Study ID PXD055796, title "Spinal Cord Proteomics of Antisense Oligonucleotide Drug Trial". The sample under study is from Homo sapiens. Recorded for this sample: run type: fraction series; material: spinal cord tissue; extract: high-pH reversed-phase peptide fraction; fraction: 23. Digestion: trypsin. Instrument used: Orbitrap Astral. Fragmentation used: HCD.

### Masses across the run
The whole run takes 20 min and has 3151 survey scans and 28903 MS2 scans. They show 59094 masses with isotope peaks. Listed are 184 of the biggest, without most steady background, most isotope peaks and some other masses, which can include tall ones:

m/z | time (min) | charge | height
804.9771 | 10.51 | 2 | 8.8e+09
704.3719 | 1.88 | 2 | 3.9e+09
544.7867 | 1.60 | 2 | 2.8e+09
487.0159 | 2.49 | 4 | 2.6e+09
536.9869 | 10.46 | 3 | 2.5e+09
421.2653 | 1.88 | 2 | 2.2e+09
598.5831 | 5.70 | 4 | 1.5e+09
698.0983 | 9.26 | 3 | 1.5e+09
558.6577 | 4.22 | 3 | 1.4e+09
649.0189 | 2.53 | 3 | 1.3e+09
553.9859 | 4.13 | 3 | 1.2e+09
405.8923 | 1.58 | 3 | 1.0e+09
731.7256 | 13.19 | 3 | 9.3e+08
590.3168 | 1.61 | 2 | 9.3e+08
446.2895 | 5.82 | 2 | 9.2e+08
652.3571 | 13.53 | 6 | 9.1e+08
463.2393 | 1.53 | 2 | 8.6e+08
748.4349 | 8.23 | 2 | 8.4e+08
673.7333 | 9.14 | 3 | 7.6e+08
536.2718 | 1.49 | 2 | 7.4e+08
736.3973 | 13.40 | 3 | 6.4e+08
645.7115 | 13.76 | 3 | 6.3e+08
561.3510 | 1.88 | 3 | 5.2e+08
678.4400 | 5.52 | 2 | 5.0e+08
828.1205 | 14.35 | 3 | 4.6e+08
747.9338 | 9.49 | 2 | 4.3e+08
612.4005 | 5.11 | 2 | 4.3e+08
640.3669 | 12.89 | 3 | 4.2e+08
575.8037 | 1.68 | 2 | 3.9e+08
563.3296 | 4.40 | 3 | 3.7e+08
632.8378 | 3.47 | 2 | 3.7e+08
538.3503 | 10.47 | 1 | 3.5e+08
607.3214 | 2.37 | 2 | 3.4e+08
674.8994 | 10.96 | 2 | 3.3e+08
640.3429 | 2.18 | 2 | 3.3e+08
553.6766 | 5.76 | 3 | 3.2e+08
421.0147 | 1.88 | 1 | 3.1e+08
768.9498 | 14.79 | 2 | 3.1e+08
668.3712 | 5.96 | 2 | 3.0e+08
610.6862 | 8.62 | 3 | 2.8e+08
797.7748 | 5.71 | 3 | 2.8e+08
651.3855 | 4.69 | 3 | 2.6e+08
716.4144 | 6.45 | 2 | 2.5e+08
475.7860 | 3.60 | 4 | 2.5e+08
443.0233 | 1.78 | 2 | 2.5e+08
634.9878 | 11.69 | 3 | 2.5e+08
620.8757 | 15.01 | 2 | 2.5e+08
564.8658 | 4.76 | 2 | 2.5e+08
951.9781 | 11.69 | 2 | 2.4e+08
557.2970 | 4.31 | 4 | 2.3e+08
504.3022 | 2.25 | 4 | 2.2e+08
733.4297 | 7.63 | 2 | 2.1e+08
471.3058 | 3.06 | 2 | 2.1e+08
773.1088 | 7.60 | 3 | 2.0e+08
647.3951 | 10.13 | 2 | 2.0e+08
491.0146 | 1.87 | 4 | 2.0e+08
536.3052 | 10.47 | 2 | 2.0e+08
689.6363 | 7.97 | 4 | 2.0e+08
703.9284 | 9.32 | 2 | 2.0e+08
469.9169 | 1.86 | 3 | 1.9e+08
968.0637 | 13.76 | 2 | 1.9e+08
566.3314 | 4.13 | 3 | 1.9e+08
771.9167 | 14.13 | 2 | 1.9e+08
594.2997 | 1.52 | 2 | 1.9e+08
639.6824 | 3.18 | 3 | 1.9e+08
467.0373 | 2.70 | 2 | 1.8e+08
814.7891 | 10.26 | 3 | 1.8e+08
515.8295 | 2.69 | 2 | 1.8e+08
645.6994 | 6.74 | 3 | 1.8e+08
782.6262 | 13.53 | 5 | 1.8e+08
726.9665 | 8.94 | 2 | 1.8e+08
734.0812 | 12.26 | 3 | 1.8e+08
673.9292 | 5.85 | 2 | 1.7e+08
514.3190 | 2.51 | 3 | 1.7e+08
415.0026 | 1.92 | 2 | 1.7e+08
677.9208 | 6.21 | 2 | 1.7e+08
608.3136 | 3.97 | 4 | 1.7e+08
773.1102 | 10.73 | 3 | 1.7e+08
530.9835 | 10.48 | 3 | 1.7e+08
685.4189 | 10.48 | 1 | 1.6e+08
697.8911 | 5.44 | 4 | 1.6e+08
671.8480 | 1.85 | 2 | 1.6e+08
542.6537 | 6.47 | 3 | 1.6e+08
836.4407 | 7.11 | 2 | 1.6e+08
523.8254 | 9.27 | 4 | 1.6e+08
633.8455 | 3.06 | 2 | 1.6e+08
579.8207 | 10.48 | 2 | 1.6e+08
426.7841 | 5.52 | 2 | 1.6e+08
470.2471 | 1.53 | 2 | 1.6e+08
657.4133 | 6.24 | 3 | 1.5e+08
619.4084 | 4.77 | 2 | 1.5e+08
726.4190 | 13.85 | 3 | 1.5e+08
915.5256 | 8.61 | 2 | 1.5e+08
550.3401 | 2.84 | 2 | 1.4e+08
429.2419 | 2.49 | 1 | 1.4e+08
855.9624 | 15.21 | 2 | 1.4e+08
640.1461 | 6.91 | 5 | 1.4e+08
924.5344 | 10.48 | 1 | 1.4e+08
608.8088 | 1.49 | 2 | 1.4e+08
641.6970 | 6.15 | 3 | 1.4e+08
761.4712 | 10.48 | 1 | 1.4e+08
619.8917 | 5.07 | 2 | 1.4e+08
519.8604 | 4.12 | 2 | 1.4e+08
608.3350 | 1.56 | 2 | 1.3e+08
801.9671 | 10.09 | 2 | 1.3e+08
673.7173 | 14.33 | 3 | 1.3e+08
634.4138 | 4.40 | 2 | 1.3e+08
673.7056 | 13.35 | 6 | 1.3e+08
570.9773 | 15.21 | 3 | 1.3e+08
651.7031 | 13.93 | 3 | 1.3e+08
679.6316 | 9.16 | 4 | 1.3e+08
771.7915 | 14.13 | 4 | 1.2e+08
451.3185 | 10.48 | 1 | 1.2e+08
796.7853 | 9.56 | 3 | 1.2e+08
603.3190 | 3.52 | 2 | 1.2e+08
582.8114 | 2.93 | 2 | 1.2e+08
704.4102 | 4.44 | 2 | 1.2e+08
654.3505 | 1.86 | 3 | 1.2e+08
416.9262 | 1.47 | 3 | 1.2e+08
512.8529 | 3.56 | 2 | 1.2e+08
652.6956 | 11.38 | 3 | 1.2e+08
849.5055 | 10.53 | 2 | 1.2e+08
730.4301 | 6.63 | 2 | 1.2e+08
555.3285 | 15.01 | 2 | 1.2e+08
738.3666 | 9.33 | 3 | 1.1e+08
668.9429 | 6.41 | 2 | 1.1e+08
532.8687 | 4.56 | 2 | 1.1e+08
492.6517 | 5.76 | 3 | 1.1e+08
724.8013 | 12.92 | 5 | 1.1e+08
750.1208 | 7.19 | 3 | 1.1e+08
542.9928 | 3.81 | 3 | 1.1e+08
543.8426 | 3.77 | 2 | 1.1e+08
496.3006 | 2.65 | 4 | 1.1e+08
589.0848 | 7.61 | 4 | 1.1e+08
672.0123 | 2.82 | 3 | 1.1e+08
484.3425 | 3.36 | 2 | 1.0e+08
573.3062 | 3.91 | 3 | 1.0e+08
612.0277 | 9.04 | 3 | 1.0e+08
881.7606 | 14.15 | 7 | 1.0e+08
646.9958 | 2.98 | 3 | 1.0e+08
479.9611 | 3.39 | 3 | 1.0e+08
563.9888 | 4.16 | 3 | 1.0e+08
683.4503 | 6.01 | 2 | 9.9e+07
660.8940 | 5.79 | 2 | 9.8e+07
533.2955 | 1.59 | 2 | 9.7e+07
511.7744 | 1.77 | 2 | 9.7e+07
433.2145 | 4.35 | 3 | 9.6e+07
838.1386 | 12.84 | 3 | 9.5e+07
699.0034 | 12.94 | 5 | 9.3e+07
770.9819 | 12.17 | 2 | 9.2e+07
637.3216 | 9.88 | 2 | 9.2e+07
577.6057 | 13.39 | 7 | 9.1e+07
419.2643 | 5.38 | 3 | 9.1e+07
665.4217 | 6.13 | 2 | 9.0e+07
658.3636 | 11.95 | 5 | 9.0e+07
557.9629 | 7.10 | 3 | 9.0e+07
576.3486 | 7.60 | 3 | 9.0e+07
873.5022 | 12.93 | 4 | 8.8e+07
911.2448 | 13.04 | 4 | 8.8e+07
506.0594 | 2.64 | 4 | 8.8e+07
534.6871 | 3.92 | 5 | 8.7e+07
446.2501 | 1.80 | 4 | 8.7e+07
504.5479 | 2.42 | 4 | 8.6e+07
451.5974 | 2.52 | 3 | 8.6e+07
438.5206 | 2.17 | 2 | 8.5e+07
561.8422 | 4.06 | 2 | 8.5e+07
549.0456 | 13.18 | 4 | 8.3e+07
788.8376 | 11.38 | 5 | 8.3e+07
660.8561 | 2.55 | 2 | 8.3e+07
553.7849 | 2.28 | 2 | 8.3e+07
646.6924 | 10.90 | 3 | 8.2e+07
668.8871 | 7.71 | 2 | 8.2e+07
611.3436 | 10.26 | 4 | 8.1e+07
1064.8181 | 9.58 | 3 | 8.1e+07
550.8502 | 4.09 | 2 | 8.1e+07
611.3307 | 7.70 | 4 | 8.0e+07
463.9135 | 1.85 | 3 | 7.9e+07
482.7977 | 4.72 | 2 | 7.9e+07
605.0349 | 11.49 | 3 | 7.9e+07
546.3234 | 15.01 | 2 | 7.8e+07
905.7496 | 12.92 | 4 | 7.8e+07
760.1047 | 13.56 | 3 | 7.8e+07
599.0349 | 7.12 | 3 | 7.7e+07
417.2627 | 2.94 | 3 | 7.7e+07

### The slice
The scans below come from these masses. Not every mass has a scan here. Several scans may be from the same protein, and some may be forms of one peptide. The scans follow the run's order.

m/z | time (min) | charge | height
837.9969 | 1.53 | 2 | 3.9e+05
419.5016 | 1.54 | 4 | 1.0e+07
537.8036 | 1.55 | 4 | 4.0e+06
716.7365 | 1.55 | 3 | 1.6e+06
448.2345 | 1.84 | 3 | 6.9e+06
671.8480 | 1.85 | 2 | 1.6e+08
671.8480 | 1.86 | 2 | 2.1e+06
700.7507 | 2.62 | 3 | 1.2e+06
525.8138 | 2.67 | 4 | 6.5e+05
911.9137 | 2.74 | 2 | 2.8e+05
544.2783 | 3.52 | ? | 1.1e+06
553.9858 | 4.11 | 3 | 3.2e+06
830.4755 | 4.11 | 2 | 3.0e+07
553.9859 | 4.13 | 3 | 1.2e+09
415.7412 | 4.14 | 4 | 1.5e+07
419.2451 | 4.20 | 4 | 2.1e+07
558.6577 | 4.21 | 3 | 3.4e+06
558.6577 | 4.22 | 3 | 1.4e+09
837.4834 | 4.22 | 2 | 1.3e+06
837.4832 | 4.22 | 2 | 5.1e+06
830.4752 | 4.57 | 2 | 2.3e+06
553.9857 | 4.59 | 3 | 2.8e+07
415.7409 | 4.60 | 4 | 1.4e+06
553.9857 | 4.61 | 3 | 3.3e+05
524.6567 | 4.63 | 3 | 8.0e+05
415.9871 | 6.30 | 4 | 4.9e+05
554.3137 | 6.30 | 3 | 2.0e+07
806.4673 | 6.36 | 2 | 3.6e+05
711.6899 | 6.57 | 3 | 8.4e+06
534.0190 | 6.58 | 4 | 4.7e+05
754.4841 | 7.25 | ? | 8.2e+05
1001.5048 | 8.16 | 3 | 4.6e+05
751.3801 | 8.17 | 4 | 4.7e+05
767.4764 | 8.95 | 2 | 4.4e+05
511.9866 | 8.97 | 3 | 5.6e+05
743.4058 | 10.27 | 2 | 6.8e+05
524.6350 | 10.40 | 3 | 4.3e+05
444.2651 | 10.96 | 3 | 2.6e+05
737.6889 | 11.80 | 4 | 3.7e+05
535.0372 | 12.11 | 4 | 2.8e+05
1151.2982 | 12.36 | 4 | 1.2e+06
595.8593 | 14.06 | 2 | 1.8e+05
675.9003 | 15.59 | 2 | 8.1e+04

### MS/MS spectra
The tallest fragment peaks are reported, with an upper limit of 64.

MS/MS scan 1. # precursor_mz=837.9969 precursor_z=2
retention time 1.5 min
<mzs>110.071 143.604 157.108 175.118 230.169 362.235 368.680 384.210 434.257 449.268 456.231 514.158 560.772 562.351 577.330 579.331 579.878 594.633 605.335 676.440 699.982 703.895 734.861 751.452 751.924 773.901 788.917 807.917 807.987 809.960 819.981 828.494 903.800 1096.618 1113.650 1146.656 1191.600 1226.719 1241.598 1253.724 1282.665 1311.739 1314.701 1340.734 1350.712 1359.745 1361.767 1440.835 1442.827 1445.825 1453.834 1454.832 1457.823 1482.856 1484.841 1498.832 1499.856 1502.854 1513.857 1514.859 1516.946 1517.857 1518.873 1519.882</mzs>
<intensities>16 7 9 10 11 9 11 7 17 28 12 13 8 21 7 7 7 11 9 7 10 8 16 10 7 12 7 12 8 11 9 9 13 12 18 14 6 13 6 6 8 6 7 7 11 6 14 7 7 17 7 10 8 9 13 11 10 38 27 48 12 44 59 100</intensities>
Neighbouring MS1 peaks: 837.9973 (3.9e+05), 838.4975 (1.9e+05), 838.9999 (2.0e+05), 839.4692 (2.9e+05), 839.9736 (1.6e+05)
Assignments:
- imm. H, 110.071
- y1-H2O, 157.108
- y1, 175.118
- b1, 362.235
- b2, 449.268
- y4, 456.231
- b3, 562.351
- y7-NH3, 1096.618
- y7, 1113.650
- y8, 1226.719
- b9-H2O, 1482.856
Top candidate: [+304.2071]-GSLPQK[+304.2071]SHGR
Reliability: very high, 99%
Source protein: Myelin basic protein (MBP, P02686)

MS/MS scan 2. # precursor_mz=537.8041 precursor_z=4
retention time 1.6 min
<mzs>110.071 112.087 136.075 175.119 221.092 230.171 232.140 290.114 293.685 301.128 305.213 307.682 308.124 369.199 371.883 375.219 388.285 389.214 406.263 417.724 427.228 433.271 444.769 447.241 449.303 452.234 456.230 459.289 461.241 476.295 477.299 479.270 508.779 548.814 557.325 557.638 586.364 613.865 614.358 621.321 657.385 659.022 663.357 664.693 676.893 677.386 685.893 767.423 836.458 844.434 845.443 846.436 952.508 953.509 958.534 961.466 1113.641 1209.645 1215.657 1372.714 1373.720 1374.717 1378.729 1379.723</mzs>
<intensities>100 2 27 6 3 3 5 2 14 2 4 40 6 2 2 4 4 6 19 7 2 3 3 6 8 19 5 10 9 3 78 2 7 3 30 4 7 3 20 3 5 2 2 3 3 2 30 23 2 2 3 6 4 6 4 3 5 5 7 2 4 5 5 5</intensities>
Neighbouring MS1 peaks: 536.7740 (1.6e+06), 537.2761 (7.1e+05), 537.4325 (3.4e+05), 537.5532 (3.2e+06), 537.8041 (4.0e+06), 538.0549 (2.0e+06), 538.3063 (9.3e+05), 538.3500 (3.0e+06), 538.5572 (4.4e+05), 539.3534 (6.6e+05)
Assignments:
- imm. H, 110.071
- imm. R-NH3, 112.087
- imm. Y, 136.075
- y1, 175.119
- internal YG, 221.092
- y2, 232.140
- internal YGS-H2O, 290.114
- internal HY, 301.128
- whole tag, 305.213
- b3^2+, 307.682
- internal YGS, 308.124
- y3, 369.199
- y7^3+, 371.883
- b4^2+, 389.214
- b1, 406.263
- b5^2+, 417.724
- y5^2+, 444.769
- a2, 449.303
- b6-H2O^2+, 452.234
- y4, 456.230
- b2-H2O, 459.289
- b6^2+, 461.241
- b2, 477.299
- b7-H2O^2+, 508.779
- y7-NH3^2+, 548.814
- y7^2+, 557.325
- y12^3+, 557.638
- a3, 586.364
- y8^2+, 613.865
- b3, 614.358
- y9^2+, 657.385
- y10-H2O^2+, 676.893
- y10-NH3^2+, 677.386
- y10^2+, 685.893
- y11^2+, 767.423
- b12^2+, 958.534
- y7, 1113.641
Top candidate: [+304.2071]-TAHYGSLPQK[+304.2071]SHGR as its M+1 isotope
Reliability: very high, 99%
Source protein: Myelin basic protein (MBP, P02686)

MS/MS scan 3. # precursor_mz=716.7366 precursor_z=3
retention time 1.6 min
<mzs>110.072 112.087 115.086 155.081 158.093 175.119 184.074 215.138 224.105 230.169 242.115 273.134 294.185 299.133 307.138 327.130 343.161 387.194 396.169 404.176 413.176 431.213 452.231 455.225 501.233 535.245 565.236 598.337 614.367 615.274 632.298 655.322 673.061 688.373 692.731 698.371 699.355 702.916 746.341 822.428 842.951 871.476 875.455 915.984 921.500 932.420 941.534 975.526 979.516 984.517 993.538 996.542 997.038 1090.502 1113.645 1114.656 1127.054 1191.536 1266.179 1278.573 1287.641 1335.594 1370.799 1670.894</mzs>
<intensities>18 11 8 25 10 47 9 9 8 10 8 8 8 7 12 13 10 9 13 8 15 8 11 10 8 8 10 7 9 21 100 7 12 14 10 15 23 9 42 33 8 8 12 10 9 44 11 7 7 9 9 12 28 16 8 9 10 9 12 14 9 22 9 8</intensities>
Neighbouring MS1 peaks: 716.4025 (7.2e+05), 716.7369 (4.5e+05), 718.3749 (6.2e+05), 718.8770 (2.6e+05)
Assignments:
- imm. H, 110.072
- imm. R-NH3, 112.087
- y1-NH3, 158.093
- y1, 175.119
- b6-H2O^2+, 452.231
- b3, 614.367
- y13^2+, 871.476
- y7, 1113.645
- y7 13C, 1114.656
- y10, 1370.799
- y12, 1670.894
Top candidate: [+304.2071]-TAHYGSLPQK[+304.2071]SHGR as its M+1 isotope
Reliability: moderate, 70%
Close rivals: other - very low, 30%
Source protein: Myelin basic protein (MBP, P02686), if the peptide is right

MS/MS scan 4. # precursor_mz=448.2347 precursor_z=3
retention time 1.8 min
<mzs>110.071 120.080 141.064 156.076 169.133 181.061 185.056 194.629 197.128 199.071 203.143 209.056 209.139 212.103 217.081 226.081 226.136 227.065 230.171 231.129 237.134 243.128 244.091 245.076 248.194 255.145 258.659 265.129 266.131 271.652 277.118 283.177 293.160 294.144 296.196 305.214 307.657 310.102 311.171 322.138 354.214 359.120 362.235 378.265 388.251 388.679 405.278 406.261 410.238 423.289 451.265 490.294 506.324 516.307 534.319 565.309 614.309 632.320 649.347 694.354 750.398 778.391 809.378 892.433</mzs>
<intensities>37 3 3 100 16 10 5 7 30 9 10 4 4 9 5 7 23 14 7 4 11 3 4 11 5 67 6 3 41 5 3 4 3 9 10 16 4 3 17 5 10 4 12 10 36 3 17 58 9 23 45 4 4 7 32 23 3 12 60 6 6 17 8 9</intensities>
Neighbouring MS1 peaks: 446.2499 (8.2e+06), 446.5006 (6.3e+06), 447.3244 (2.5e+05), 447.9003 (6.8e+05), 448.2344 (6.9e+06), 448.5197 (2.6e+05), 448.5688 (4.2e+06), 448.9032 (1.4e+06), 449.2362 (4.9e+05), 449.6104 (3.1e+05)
Assignments:
- imm. H, 110.071
- y1, 156.076
- internal PV-CO, 169.133
- internal PV, 197.128
- internal NP, 212.103
- internal DE-CO, 217.081
- y4^2+, 226.136
- internal DE-H2O, 227.065
- y2-H2O, 237.134
- internal QD, 244.091
- internal DE, 245.076
- y2, 255.145
- internal PVV, 296.196
- whole tag, 305.214
- internal NPV, 311.171
- y3, 354.214
- internal DEN, 359.120
- a1, 378.265
- b1, 406.261
- internal NPVV, 410.238
- y4, 451.265
- a2, 506.324
- b2-H2O, 516.307
- b2, 534.319
- y5, 565.309
- b3-NH3, 632.320
- b3, 649.347
- y6, 694.354
- a4, 750.398
- b4, 778.391
- y7, 809.378
- b5, 892.433
Top candidate: [+304.2071]-TQDENPVVH
Reliability: very high, 99%
Source protein: Myelin basic protein (MBP, P02686)

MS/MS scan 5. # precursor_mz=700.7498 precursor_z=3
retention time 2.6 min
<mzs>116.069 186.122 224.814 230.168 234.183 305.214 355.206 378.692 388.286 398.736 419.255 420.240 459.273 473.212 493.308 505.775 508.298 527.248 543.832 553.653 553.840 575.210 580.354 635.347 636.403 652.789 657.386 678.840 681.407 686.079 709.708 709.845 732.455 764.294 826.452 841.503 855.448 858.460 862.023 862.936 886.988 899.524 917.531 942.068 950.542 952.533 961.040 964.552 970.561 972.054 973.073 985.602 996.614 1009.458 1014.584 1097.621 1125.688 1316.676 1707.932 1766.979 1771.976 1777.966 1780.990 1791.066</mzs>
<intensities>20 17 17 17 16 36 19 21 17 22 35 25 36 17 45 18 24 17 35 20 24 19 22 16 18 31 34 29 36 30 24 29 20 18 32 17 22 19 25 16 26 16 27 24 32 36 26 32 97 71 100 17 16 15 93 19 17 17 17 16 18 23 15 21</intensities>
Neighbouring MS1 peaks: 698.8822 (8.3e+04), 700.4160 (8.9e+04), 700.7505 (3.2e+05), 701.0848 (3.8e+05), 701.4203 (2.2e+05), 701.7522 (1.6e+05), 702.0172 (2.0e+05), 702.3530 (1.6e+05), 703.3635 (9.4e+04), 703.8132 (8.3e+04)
Assignments:
- whole tag, 305.214
- internal TPR, 355.206
- b1, 419.255
- y6^2+, 459.273
- b6^2+, 493.308
- b7^2+, 543.832
- y3, 636.403
- b4, 732.455
- y13^2+, 841.503
- y6-H2O, 899.524
- y6, 917.531
- b6, 985.602
- y7, 1014.584
- y8-H2O, 1097.621
Top candidate: [+304.2071]-NIVTPRTPPPSQGK[+304.2071]
Reliability: high, 90%
Source protein: Myelin basic protein (MBP, P02686)

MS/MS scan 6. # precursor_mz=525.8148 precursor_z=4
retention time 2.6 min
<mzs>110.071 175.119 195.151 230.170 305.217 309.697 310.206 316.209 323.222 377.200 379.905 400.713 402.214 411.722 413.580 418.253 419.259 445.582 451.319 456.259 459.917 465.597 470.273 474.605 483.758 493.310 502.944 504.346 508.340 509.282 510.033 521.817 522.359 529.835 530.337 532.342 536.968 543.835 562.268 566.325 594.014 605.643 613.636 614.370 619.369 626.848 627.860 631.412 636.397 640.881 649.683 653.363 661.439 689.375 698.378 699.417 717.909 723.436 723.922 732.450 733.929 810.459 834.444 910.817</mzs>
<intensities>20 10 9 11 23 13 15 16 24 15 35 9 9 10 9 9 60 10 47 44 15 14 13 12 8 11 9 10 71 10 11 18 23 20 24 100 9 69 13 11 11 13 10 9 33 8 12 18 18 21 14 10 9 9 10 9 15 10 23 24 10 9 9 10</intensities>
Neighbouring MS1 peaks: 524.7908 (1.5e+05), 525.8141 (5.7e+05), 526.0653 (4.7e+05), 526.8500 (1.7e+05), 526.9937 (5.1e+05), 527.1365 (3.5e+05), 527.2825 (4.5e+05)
The same neutral mass as scan 5, at another charge and at about the same time. The peaks in common include that scan's b1, b4, b6^2+, b7^2+ and y3.
Assignments:
- whole tag, 305.217
- b1, 419.259
- y1, 451.319
- internal TPRT, 456.259
- b6^2+, 493.310
- a2, 504.346
- y2, 508.340
- b2, 532.342
- b7^2+, 543.835
- y3-NH3, 619.369
- y9-NH3^2+, 627.860
- b3, 631.412
- y3, 636.397
- b9^2+, 640.881
- y4, 723.436
- b11-H2O^2+, 723.922
- b4, 732.450
Top candidate: [+304.2071]-NIVTPRTPPPSQGK[+304.2071]
Reliability: very high, 99%
Source protein: Myelin basic protein (MBP, P02686)

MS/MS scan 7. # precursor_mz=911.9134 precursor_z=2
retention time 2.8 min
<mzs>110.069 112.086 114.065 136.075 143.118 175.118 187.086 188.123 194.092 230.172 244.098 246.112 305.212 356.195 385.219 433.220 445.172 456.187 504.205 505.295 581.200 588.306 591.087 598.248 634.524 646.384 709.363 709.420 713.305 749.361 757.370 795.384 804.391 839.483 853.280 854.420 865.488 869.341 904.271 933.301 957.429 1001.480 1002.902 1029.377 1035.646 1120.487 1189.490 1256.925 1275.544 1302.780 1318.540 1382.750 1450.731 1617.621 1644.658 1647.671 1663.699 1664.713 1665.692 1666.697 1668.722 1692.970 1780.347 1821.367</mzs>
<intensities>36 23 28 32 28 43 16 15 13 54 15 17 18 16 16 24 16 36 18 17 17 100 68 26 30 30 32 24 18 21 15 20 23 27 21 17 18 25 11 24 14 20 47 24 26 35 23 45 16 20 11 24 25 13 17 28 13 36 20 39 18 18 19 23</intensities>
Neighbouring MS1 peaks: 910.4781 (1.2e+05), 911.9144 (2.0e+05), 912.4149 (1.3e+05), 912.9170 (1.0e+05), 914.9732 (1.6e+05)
Assignments:
- imm. R-NH3, 112.086
- imm. Y, 136.075
- y1, 175.118
- whole tag, 305.212
- b2, 505.295
- y5, 588.306
- b5, 957.429
- b6, 1120.487
- y9, 1189.490
- y10, 1318.540
Top candidate: [+304.2071]-AEEC[+57.0215]YYDENVAR
Reliability: very high, 99%
Source protein: Laminin subunit alpha-2 (LAMA2, P24043)

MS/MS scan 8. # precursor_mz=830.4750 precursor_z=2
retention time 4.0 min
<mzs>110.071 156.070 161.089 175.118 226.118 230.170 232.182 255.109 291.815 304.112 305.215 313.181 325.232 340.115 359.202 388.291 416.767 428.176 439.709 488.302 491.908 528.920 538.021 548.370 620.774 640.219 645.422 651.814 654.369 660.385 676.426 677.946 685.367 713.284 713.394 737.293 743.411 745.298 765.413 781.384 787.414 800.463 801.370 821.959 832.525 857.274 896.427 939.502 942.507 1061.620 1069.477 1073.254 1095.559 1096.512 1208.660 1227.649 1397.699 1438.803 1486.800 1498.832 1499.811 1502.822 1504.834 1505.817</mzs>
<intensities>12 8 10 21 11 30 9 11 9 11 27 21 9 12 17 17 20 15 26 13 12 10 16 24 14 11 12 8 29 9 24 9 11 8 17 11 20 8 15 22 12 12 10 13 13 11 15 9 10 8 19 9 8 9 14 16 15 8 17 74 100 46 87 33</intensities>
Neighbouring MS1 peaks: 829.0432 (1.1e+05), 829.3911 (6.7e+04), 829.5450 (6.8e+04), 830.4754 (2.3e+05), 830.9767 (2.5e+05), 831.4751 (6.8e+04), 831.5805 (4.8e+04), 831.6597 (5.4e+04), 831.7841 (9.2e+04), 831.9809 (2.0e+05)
Assignments:
- whole tag, 305.215
- y5^2+, 416.767
- y2, 548.370
- y4, 676.426
- b4, 713.394
- parent-NH3^2+, 821.959
- y5, 832.525
- b8-NH3, 1095.559
- y9, 1208.660
Top candidate: [+304.2071]-FFGGDRGAPK[+304.2071]
Reliability: high, 90%
Source protein: Myelin basic protein (MBP, P02686)

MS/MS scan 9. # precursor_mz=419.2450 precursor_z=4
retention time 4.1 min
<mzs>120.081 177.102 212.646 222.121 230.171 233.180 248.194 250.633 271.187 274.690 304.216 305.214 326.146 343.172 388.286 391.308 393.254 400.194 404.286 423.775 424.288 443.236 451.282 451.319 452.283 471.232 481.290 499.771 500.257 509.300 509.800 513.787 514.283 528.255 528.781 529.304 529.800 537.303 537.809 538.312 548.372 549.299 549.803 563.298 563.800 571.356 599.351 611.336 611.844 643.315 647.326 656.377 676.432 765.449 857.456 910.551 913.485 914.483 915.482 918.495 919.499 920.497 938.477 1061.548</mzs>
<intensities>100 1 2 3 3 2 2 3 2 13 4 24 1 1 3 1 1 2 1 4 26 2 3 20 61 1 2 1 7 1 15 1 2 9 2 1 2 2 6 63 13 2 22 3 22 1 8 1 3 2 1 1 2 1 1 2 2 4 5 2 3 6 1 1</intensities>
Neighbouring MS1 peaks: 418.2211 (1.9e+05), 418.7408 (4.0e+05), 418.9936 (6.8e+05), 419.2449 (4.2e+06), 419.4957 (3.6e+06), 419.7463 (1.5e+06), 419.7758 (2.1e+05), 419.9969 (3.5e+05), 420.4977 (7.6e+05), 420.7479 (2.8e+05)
Relative to scan 8, this peptide measures about 14.02 Da heavier. The peaks in common include that scan's y2 and y4. Moved by the same mass, divided by the ion's charge: scan 8's y5^2+ to 423.775.
Assignments:
- imm. F, 120.081
- y2^2+, 274.690
- whole tag, 305.214
- internal GDR[+14.0157], 343.172
- internal GGDR[+14.0157], 400.194
- y5^2+, 423.775
- a1, 424.288
- y1, 451.319
- b1, 452.283
- y6^2+, 481.290
- b6^2+, 499.771
- y7^2+, 509.800
- y8-H2O^2+, 529.304
- y8-NH3^2+, 529.800
- y8^2+, 538.312
- y2, 548.372
- b8^2+, 563.800
- a2, 571.356
- b2, 599.351
- y9^2+, 611.844
- b3, 656.377
- y4, 676.432
Top candidate: [+304.2071]-FFGGDR[+14.0157]GAPK[+304.2071]
Reliability: high, 90%
Source protein: Myelin basic protein (MBP, P02686)

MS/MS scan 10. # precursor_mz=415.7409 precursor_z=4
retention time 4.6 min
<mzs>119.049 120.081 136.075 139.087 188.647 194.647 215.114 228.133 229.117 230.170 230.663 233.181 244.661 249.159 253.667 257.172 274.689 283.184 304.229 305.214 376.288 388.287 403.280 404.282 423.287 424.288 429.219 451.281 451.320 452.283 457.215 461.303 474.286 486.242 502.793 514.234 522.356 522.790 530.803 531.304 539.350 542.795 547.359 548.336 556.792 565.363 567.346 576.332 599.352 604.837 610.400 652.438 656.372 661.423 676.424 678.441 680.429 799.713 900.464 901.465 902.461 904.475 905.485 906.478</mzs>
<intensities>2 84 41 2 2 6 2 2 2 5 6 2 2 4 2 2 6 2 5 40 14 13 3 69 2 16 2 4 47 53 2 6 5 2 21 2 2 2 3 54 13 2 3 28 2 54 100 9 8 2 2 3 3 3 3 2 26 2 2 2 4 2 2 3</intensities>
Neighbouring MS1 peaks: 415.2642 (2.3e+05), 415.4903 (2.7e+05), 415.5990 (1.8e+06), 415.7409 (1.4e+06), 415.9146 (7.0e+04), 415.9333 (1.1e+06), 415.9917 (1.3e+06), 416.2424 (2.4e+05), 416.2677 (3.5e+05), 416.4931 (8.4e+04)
Relative to scan 9, this peptide measures about 14.02 Da lighter. Shared peaks include scan 9's b1, b2, b3, y1, y2^2+ and y4. Shifted by that mass, divided by the ion's charge: that scan's b8^2+ to 556.792, y6^2+ to 474.286, y7^2+ to 502.793, y8^2+ to 531.304, y9^2+ to 604.837.
Assignments:
- imm. F, 120.081
- y2^2+, 274.689
- whole tag, 305.214
- a1, 424.288
- y1, 451.320
- b1, 452.283
- y6^2+, 474.286
- y7^2+, 502.793
- y8-NH3^2+, 522.790
- y8^2+, 531.304
- b8^2+, 556.792
- b2, 599.352
- y9^2+, 604.837
- b3, 656.372
- y4, 676.424
Top candidate: [+304.2071]-FFGGDRGAPK[+304.2071]
Reliability: very high, 99%
Source protein: Myelin basic protein (MBP, P02686)

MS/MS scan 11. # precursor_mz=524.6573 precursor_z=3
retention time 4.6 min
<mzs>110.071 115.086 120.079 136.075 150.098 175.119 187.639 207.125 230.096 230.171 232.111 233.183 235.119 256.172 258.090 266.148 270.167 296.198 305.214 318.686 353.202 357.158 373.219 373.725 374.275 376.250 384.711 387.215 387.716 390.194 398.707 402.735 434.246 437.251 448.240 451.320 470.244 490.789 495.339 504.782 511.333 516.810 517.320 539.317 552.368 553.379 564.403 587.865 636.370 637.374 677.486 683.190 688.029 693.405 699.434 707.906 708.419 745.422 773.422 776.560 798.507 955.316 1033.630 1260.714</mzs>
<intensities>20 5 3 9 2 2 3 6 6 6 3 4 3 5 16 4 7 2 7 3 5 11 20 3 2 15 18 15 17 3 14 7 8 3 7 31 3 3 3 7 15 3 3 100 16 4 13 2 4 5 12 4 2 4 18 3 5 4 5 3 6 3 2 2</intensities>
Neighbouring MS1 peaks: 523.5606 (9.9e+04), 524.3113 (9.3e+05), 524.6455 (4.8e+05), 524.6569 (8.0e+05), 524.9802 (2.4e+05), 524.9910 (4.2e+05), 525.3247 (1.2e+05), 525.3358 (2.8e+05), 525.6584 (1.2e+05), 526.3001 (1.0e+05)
Assignments:
- imm. H, 110.071
- internal HP-CO, 207.125
- internal PC[+57.0215]-CO, 230.096
- internal HP, 235.119
- internal PC[+57.0215], 258.090
- b2^2+, 270.167
- whole tag, 305.214
- internal PC[+57.0215]V, 357.158
- a1, 374.275
- b4^2+, 398.707
- b5^2+, 448.240
- y1, 451.320
- internal PC[+57.0215]VL, 470.244
- b6^2+, 504.782
- a2, 511.333
- y6^2+, 517.320
- b2, 539.317
- y2, 564.403
- b3, 636.370
- y3, 677.486
- y4, 776.560
- y6, 1033.630
Top candidate: [+304.2071]-PHPC[+57.0215]VLLK[+304.2071]
Reliability: very high, 99%
Source protein: Copine-6 (CPNE6, O95741)

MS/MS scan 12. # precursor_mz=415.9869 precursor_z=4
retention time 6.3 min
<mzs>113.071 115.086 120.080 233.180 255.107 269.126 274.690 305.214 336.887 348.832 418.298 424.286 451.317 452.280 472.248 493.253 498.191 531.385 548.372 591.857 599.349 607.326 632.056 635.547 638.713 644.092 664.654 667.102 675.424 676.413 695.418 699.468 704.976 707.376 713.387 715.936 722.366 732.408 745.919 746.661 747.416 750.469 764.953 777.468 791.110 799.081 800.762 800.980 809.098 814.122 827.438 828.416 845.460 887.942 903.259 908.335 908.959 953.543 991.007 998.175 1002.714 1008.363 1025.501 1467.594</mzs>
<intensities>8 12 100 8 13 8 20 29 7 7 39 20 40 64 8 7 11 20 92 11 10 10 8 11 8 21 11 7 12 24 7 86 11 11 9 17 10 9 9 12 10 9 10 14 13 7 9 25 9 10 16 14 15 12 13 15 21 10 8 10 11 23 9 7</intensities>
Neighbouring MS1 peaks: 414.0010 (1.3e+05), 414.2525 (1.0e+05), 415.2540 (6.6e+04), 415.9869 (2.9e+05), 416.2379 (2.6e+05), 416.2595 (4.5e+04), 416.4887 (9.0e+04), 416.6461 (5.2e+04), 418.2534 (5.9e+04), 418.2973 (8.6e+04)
Against scan 10, the neutral mass is about 0.98 Da heavier. The peaks in common include that scan's b1, b2, y1 and y2^2+.
Assignments:
- imm. F, 120.080
- y2^2+, 274.690
- whole tag, 305.214
- a1, 424.286
- y1, 451.317
- b1, 452.280
- b6^2+, 493.253
- y2, 548.372
- b2, 599.349
- b4, 713.387
- b5, 828.416
- b7-NH3, 1025.501
Top candidate: [+304.2071]-FFGGDR[+0.9840]GAPK[+304.2071]
Reliability: high, 90%
Source protein: Myelin basic protein (MBP, P02686)

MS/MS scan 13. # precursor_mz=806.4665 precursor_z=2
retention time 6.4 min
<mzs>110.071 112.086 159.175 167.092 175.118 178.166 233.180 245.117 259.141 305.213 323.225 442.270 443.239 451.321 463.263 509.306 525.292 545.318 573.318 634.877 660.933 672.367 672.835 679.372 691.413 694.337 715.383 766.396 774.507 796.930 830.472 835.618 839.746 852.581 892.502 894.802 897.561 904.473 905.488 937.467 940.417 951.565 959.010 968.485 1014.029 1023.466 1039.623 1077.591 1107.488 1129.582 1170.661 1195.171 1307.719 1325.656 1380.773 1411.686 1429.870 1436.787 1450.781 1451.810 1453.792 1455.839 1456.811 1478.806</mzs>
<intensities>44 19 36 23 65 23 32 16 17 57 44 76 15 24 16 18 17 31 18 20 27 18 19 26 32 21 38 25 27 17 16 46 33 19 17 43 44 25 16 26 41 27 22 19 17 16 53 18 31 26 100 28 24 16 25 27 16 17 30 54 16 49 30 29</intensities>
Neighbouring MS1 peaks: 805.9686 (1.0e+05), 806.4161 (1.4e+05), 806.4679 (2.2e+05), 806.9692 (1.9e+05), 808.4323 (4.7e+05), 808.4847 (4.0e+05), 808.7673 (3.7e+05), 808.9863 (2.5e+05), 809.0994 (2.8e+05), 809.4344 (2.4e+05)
Assignments:
- imm. H, 110.071
- imm. R-NH3, 112.086
- y1, 175.118
- y2-NH3, 259.141
- whole tag, 305.213
- b1, 442.270
- b6^2+, 463.263
- internal PLIGQ, 509.306
- a2, 545.318
- b2, 573.318
- b4, 715.383
- y8, 897.561
- y9-NH3, 951.565
- y10, 1039.623
- y11, 1170.661
Top candidate: [+304.2071]-HMAAPLIGQLTR
Reliability: high, 90%
Source protein: Laminin subunit alpha-2 (LAMA2, P24043)

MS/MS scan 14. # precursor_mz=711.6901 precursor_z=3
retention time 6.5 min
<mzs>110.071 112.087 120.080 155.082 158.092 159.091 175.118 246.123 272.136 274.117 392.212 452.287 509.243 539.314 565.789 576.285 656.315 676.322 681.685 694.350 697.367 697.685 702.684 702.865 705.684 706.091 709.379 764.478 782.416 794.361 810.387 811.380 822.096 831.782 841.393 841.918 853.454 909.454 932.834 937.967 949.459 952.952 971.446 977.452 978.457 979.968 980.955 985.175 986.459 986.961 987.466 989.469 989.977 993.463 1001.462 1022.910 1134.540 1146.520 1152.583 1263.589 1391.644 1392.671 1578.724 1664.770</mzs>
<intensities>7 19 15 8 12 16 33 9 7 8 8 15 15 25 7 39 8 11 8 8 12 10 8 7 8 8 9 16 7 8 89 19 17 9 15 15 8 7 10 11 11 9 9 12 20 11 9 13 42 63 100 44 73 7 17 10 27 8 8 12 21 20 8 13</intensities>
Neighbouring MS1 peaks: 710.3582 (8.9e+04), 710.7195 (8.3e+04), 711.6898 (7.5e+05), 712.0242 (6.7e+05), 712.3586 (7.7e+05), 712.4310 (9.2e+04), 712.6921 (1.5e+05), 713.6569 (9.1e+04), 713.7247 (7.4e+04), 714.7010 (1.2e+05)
Assignments:
- imm. R-NH3, 112.087
- imm. F, 120.080
- y1-NH3, 158.092
- imm. W, 159.091
- y1, 175.118
- y3-NH3, 272.136
- b1, 452.287
- y5, 509.243
- b2, 539.314
- y11^2+, 576.285
- y6, 656.315
- y13^2+, 676.322
- parent-H2O^3+, 705.684
- b4, 782.416
- y8, 810.387
- y16^2+, 841.393
- b5, 853.454
- y9-NH3, 949.459
- b16-NH3^2+, 971.446
- b16^2+, 979.968
- y11-NH3, 1134.540
- y12-NH3, 1263.589
- y14-NH3, 1391.644
- y16-NH3, 1664.770
Top candidate: [+304.2071]-FSWGAEGQRPGFGYGGR
Reliability: very high, 99%
Source protein: Myelin basic protein (MBP, P02686)

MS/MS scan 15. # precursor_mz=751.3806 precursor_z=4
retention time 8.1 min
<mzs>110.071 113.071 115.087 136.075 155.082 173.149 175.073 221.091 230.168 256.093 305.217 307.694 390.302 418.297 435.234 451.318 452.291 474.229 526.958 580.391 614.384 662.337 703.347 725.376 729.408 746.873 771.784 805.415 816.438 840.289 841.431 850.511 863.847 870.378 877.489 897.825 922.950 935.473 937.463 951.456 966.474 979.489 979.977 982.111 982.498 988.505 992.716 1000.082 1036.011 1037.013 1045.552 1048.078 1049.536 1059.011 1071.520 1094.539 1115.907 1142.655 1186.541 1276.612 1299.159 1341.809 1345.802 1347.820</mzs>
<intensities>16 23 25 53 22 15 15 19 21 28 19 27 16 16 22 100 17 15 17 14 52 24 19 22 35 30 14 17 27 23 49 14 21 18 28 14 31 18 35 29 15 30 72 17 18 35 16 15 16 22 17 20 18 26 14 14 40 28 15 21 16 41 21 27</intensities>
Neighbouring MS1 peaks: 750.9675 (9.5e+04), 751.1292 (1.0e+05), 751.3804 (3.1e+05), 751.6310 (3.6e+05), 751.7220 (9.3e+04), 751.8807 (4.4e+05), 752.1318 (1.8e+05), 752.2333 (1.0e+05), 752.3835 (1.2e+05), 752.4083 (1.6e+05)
Assignments:
- imm. Y, 136.075
- y2^2+, 307.694
- y5-H2O^2+, 435.234
- y1, 451.318
- b1, 452.291
- y2, 614.384
- b9^2+, 662.337
- y3, 729.408
- parent-NH3^4+, 746.873
- y4, 816.438
- b13^2+, 841.431
- b14^2+, 922.950
- b15^2+, 951.456
- b16^2+, 979.977
- b6, 982.498
Top candidate: [+304.2071]-FSWGAEGQRPGFGYGGRASDYK[+304.2071] as its M+1 isotope
Reliability: high, 85%
Close rivals: other - very low, 15%
Source protein: Myelin basic protein (MBP, P02686)

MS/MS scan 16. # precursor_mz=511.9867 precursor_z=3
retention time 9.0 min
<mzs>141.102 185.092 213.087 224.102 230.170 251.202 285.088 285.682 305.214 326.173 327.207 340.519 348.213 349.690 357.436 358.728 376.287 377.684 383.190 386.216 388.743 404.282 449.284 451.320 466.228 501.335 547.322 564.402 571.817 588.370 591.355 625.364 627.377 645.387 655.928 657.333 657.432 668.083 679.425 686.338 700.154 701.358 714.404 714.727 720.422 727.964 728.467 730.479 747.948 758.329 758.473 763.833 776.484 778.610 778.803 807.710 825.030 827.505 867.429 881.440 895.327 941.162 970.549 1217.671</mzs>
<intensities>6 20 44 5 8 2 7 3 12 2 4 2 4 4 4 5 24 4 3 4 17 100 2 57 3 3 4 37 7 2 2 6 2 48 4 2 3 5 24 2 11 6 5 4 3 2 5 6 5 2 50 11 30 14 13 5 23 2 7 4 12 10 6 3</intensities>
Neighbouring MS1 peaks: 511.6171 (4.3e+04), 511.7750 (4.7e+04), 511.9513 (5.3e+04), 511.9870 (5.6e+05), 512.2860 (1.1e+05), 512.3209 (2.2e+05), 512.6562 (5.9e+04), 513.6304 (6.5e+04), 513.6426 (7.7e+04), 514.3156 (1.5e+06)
Assignments:
- internal PS, 185.092
- internal PD, 213.087
- whole tag, 305.214
- internal LPD, 326.173
- a1, 376.287
- internal GLPD, 383.190
- y4^2+, 388.743
- b1, 404.282
- y1, 451.320
- b2, 501.335
- y2, 564.402
- b3, 588.370
- b4-H2O, 627.377
- b4, 645.387
- y3, 679.425
- a5, 730.479
- b5, 758.473
- y4, 776.484
- b7, 970.549
Top candidate: [+304.2071]-VPSGLPDLK[+304.2071]
Reliability: very high, 99%
Source protein: Biglycan (BGN, P21810)

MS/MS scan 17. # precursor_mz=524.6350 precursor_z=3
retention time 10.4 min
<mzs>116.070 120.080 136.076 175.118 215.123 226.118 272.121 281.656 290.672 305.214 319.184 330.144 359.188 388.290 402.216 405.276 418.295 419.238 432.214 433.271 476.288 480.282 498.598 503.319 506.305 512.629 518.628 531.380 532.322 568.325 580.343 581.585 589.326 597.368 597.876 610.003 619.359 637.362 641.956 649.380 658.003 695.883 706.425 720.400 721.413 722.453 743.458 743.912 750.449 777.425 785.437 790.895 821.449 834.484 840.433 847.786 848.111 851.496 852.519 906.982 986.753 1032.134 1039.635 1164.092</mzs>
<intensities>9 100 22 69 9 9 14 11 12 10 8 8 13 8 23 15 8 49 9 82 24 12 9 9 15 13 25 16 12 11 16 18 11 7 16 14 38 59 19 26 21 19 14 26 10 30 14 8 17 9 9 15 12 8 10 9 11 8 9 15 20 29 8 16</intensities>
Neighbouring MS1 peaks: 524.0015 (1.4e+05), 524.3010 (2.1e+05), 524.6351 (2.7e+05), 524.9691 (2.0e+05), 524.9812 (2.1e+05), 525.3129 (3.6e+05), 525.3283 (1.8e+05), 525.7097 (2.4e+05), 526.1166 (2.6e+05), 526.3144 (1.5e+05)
Assignments:
- imm. F, 120.080
- y1, 175.118
- whole tag, 305.214
- y3-NH3, 402.216
- a1, 405.276
- y3, 419.238
- b1, 433.271
- parent-NH3^3+, 518.628
- y4, 532.322
- b2, 580.343
- y5, 619.359
- b3, 637.362
- y6, 720.400
- a4, 722.453
- b4, 750.449
- y7, 821.449
- b5, 851.496
Top candidate: [+304.2071]-QFGLTTSIPFR as its M+1 isotope
Reliability: very high, 99%
Source protein: Laminin subunit alpha-2 (LAMA2, P24043)

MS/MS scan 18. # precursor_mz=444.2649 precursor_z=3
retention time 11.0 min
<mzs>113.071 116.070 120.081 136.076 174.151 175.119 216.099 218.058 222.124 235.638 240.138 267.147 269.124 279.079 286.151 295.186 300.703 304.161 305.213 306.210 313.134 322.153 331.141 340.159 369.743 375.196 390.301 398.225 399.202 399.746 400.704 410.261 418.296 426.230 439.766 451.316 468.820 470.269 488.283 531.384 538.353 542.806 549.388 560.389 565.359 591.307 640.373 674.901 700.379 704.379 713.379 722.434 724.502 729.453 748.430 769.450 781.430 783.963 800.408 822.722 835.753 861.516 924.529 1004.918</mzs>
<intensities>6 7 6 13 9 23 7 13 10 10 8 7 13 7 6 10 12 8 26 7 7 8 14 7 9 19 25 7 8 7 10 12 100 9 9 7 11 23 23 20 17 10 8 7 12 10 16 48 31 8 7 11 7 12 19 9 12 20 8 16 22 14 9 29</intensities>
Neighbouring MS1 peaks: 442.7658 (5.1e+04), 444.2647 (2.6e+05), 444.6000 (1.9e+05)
Assignments: -
Top candidate: unidentified

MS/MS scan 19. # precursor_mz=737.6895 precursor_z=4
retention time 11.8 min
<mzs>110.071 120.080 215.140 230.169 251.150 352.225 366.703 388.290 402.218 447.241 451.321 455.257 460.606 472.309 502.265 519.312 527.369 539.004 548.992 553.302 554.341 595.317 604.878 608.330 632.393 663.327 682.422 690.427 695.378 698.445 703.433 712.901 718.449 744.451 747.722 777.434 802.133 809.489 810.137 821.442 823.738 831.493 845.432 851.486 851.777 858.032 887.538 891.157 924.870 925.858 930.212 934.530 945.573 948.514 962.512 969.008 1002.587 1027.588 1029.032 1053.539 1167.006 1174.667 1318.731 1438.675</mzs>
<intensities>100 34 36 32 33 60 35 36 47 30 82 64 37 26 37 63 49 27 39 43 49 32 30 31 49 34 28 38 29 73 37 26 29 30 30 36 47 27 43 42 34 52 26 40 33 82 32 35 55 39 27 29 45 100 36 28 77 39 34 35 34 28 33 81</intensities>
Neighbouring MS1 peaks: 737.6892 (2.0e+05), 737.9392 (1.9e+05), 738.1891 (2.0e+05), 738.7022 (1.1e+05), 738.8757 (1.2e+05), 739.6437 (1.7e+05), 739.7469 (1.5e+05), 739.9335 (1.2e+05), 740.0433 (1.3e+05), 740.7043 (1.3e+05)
Assignments:
- imm. H, 110.071
- y1, 451.321
- b2, 519.312
- y4^2+, 527.369
- y9^3+, 554.341
- b3, 632.393
- y7^2+, 698.445
- b4, 703.433
- b10^2+, 712.901
- internal DGLK[+304.2071], 718.449
- b5, 831.493
- y10^2+, 887.538
- y12^2+, 1002.587
- b8, 1174.667
Top candidate: [+304.2071]-DVLAQITELHQNLDGLK[+304.2071]K[+304.2071]
Reliability: very high, 99%
Source protein: Laminin subunit alpha-2 (LAMA2, P24043)

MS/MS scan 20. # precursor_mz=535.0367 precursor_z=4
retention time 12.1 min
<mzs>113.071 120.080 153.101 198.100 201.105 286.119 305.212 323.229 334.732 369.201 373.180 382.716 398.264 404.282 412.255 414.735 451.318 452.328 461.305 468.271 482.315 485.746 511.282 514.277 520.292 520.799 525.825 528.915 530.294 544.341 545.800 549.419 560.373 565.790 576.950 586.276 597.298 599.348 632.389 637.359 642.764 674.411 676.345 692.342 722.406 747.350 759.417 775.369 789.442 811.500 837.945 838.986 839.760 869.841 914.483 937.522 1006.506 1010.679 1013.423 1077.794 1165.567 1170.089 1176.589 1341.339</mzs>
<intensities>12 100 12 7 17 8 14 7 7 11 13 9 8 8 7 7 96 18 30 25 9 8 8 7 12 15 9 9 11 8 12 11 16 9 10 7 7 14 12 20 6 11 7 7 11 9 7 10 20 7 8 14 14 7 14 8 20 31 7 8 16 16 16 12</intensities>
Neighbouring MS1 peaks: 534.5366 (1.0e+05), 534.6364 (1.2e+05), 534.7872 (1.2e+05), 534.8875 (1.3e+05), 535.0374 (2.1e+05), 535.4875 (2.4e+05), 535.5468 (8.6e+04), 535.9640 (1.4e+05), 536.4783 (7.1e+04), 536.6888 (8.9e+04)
Assignments:
- imm. F, 120.080
- internal PMG, 286.119
- whole tag, 305.212
- b1, 404.282
- y1, 451.318
- b2, 461.305
- y7^2+, 520.292
- y7^2+ 13C, 520.799
- b3, 560.373
- b4, 674.411
- b5, 789.442
- y5, 811.500
Top candidate: [+304.2071]-VGVNDFC[+57.0215]PMGFGVK[+304.2071] as its M+2 isotope
Reliability: very high, 99%
Source protein: Biglycan (BGN, P21810)

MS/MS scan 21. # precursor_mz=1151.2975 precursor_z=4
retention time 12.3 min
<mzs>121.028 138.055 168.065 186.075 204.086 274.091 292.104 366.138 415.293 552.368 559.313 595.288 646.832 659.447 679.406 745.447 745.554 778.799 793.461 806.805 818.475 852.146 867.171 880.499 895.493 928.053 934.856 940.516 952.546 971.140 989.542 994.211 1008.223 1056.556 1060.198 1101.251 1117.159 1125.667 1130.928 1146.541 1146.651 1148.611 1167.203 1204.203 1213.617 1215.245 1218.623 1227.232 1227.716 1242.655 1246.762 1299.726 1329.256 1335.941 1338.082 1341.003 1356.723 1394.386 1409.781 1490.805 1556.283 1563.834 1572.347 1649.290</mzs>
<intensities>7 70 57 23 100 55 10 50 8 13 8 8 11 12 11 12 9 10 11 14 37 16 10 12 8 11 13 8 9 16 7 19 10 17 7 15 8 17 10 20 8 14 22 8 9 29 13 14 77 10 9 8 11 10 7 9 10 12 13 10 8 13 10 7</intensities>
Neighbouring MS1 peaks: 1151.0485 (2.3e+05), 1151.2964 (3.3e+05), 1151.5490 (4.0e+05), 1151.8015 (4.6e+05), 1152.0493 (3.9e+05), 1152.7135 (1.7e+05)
Assignments:
- ox HexNAc fragment, 138.055
- ox HexNAc-2H2O, 168.065
- ox HexNAc-H2O, 186.075
- ox HexNAc, 204.086
- ox NeuAc-H2O, 274.091
- ox NeuAc, 292.104
- ox HexHexNAc, 366.138
- y2, 552.368
- y7^2+, 559.313
- b3, 659.447
- b9^2+, 679.406
- b11^2+, 793.461
- Y1^3+, 818.475
- Y1+Fuc^3+, 867.171
- Y2+Fuc^3+, 934.856
- Y4^3+, 994.211
- Y0^2+, 1125.667
- Y1^2+, 1227.232
- Y3^2+, 1409.781
- Y4^2+, 1490.805
Top candidate: [+304.2071]-LLQVVYLHSNN[+2350.8304]ITK[+304.2071] as its M+1 isotope
Reliability: high, 90%
Source protein: Biglycan (BGN, P21810)

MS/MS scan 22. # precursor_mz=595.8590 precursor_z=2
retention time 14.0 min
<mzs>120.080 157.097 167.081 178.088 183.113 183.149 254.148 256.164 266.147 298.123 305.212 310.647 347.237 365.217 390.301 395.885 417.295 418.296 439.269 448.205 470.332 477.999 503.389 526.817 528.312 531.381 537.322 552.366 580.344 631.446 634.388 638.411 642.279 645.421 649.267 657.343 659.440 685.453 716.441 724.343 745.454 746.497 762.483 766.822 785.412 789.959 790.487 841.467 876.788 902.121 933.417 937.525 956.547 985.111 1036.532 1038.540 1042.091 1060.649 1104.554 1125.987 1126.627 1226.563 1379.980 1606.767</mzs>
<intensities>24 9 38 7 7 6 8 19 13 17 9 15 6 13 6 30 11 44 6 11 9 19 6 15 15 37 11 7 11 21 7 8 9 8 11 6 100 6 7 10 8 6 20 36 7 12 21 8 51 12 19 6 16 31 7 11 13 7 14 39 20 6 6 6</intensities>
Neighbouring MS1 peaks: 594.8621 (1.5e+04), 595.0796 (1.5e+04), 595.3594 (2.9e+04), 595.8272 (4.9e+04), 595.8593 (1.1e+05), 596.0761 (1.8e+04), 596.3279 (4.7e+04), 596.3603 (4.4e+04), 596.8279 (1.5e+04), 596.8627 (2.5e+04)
Assignments:
- whole tag, 305.212
- a1, 390.301
- b1, 418.296
- a2, 503.389
- b2, 531.381
- a3, 631.446
- b3, 659.440
- a4, 762.483
- b4, 790.487
- b6-H2O, 956.547
Top candidate: [+304.2071]-LLQMPSVV
Reliability: high, 85%
Close rivals: other - very low, 15%
Source protein: Inverted formin-2 (INF2, Q27J81)

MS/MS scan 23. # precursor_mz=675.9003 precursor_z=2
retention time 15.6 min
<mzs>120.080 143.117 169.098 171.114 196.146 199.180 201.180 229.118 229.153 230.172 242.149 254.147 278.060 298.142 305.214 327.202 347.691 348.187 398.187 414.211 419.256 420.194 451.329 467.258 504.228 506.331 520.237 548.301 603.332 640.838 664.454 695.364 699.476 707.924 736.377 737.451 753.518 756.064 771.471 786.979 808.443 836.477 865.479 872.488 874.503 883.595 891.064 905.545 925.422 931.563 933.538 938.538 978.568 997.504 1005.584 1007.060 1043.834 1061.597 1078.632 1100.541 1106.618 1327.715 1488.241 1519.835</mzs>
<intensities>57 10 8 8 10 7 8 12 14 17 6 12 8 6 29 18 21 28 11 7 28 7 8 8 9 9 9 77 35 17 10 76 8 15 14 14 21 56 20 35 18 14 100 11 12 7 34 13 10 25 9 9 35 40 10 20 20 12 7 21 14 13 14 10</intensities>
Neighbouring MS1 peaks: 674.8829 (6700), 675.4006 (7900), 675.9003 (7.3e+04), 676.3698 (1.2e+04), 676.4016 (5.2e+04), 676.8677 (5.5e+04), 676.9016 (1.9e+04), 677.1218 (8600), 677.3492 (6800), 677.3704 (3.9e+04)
Assignments:
- imm. F, 120.080
- whole tag, 305.214
- b1, 419.256
- b2, 548.301
- b3, 695.364
- b4, 808.443
- b5, 865.479
- b6, 978.568
- b7, 1106.618
Top candidate: [+304.2071]-NEFIGLQLL
Reliability: very high, 99%
Source protein: Inverted formin-2 (INF2, Q27J81)

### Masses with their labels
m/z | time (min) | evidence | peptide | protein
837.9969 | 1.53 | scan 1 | [+304.2071]-GSLPQK[+304.2071]SHGR | MBP
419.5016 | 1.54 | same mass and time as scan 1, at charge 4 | [+304.2071]-GSLPQK[+304.2071]SHGR | MBP
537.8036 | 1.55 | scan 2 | [+304.2071]-TAHYGSLPQK[+304.2071]SHGR as its M+1 isotope | MBP
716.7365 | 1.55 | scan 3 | [+304.2071]-TAHYGSLPQK[+304.2071]SHGR as its M+1 isotope (uncertain) | MBP, if the peptide is right
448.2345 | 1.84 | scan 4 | [+304.2071]-TQDENPVVH | MBP
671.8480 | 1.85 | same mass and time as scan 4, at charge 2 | [+304.2071]-TQDENPVVH | MBP
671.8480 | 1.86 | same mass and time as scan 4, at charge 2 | [+304.2071]-TQDENPVVH | MBP
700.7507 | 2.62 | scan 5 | [+304.2071]-NIVTPRTPPPSQGK[+304.2071] | MBP
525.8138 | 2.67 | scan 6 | [+304.2071]-NIVTPRTPPPSQGK[+304.2071] | MBP
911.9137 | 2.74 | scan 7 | [+304.2071]-AEEC[+57.0215]YYDENVAR | LAMA2
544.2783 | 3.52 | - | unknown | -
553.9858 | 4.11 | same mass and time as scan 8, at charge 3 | [+304.2071]-FFGGDRGAPK[+304.2071] | MBP
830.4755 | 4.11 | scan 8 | [+304.2071]-FFGGDRGAPK[+304.2071] | MBP
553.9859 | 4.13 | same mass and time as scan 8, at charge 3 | [+304.2071]-FFGGDRGAPK[+304.2071] | MBP
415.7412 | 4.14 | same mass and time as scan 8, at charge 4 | [+304.2071]-FFGGDRGAPK[+304.2071] | MBP
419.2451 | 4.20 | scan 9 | [+304.2071]-FFGGDR[+14.0157]GAPK[+304.2071] | MBP
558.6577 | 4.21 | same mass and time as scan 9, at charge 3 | [+304.2071]-FFGGDR[+14.0157]GAPK[+304.2071] | MBP
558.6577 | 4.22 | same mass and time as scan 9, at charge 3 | [+304.2071]-FFGGDR[+14.0157]GAPK[+304.2071] | MBP
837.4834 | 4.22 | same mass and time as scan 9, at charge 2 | [+304.2071]-FFGGDR[+14.0157]GAPK[+304.2071] | MBP
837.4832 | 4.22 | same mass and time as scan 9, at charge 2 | [+304.2071]-FFGGDR[+14.0157]GAPK[+304.2071] | MBP
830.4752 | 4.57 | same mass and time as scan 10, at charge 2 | [+304.2071]-FFGGDRGAPK[+304.2071] | MBP
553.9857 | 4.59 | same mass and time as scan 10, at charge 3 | [+304.2071]-FFGGDRGAPK[+304.2071] | MBP
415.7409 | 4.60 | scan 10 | [+304.2071]-FFGGDRGAPK[+304.2071] | MBP
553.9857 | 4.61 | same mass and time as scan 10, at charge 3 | [+304.2071]-FFGGDRGAPK[+304.2071] | MBP
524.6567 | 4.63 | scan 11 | [+304.2071]-PHPC[+57.0215]VLLK[+304.2071] | CPNE6
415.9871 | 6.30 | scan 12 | [+304.2071]-FFGGDR[+0.9840]GAPK[+304.2071] | MBP
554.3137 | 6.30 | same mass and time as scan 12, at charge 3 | [+304.2071]-FFGGDR[+0.9840]GAPK[+304.2071] | MBP
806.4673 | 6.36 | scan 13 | [+304.2071]-HMAAPLIGQLTR | LAMA2
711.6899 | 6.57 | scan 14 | [+304.2071]-FSWGAEGQRPGFGYGGR | MBP
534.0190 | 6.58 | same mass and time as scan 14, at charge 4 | [+304.2071]-FSWGAEGQRPGFGYGGR | MBP
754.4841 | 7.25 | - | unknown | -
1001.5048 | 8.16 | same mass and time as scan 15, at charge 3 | [+304.2071]-FSWGAEGQRPGFGYGGRASDYK[+304.2071] as its M+1 isotope | MBP
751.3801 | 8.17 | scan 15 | [+304.2071]-FSWGAEGQRPGFGYGGRASDYK[+304.2071] as its M+1 isotope | MBP
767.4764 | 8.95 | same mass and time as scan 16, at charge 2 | [+304.2071]-VPSGLPDLK[+304.2071] | BGN
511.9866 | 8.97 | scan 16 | [+304.2071]-VPSGLPDLK[+304.2071] | BGN
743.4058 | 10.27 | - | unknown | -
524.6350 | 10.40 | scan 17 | [+304.2071]-QFGLTTSIPFR as its M+1 isotope | LAMA2
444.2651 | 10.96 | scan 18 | unknown | -
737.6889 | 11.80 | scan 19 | [+304.2071]-DVLAQITELHQNLDGLK[+304.2071]K[+304.2071] | LAMA2
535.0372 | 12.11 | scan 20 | [+304.2071]-VGVNDFC[+57.0215]PMGFGVK[+304.2071] as its M+2 isotope | BGN
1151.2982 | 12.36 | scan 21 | [+304.2071]-LLQVVYLHSNN[+2350.8304]ITK[+304.2071] as its M+1 isotope | BGN
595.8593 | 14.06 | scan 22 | [+304.2071]-LLQMPSVV | INF2
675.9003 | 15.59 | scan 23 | [+304.2071]-NEFIGLQLL | INF2

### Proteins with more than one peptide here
- Scans 1, 2, 4, 5, 6, 8, 9, 10, 12, 14 and 15: 7 peptides of Myelin basic protein (MBP, P02686). These scans cover residues 178-187, 200-222, 226-239 and 248-269 of its 304 residues. Scan 3 may belong here too.
- Scans 7, 13, 17 and 19: 4 peptides of Laminin subunit alpha-2 (LAMA2, P24043). These scans cover residues 350-361, 1290-1301, 2050-2067 and 3075-3085 of its 3122 residues.
- Scans 16, 20 and 21: 3 peptides of Biglycan (BGN, P21810). These scans cover residues 292-328 of its 368 residues.
- Scans 22 and 23: 2 peptides of Inverted formin-2 (INF2, Q27J81). These scans cover residues 41-48 and 219-227 of its 1249 residues.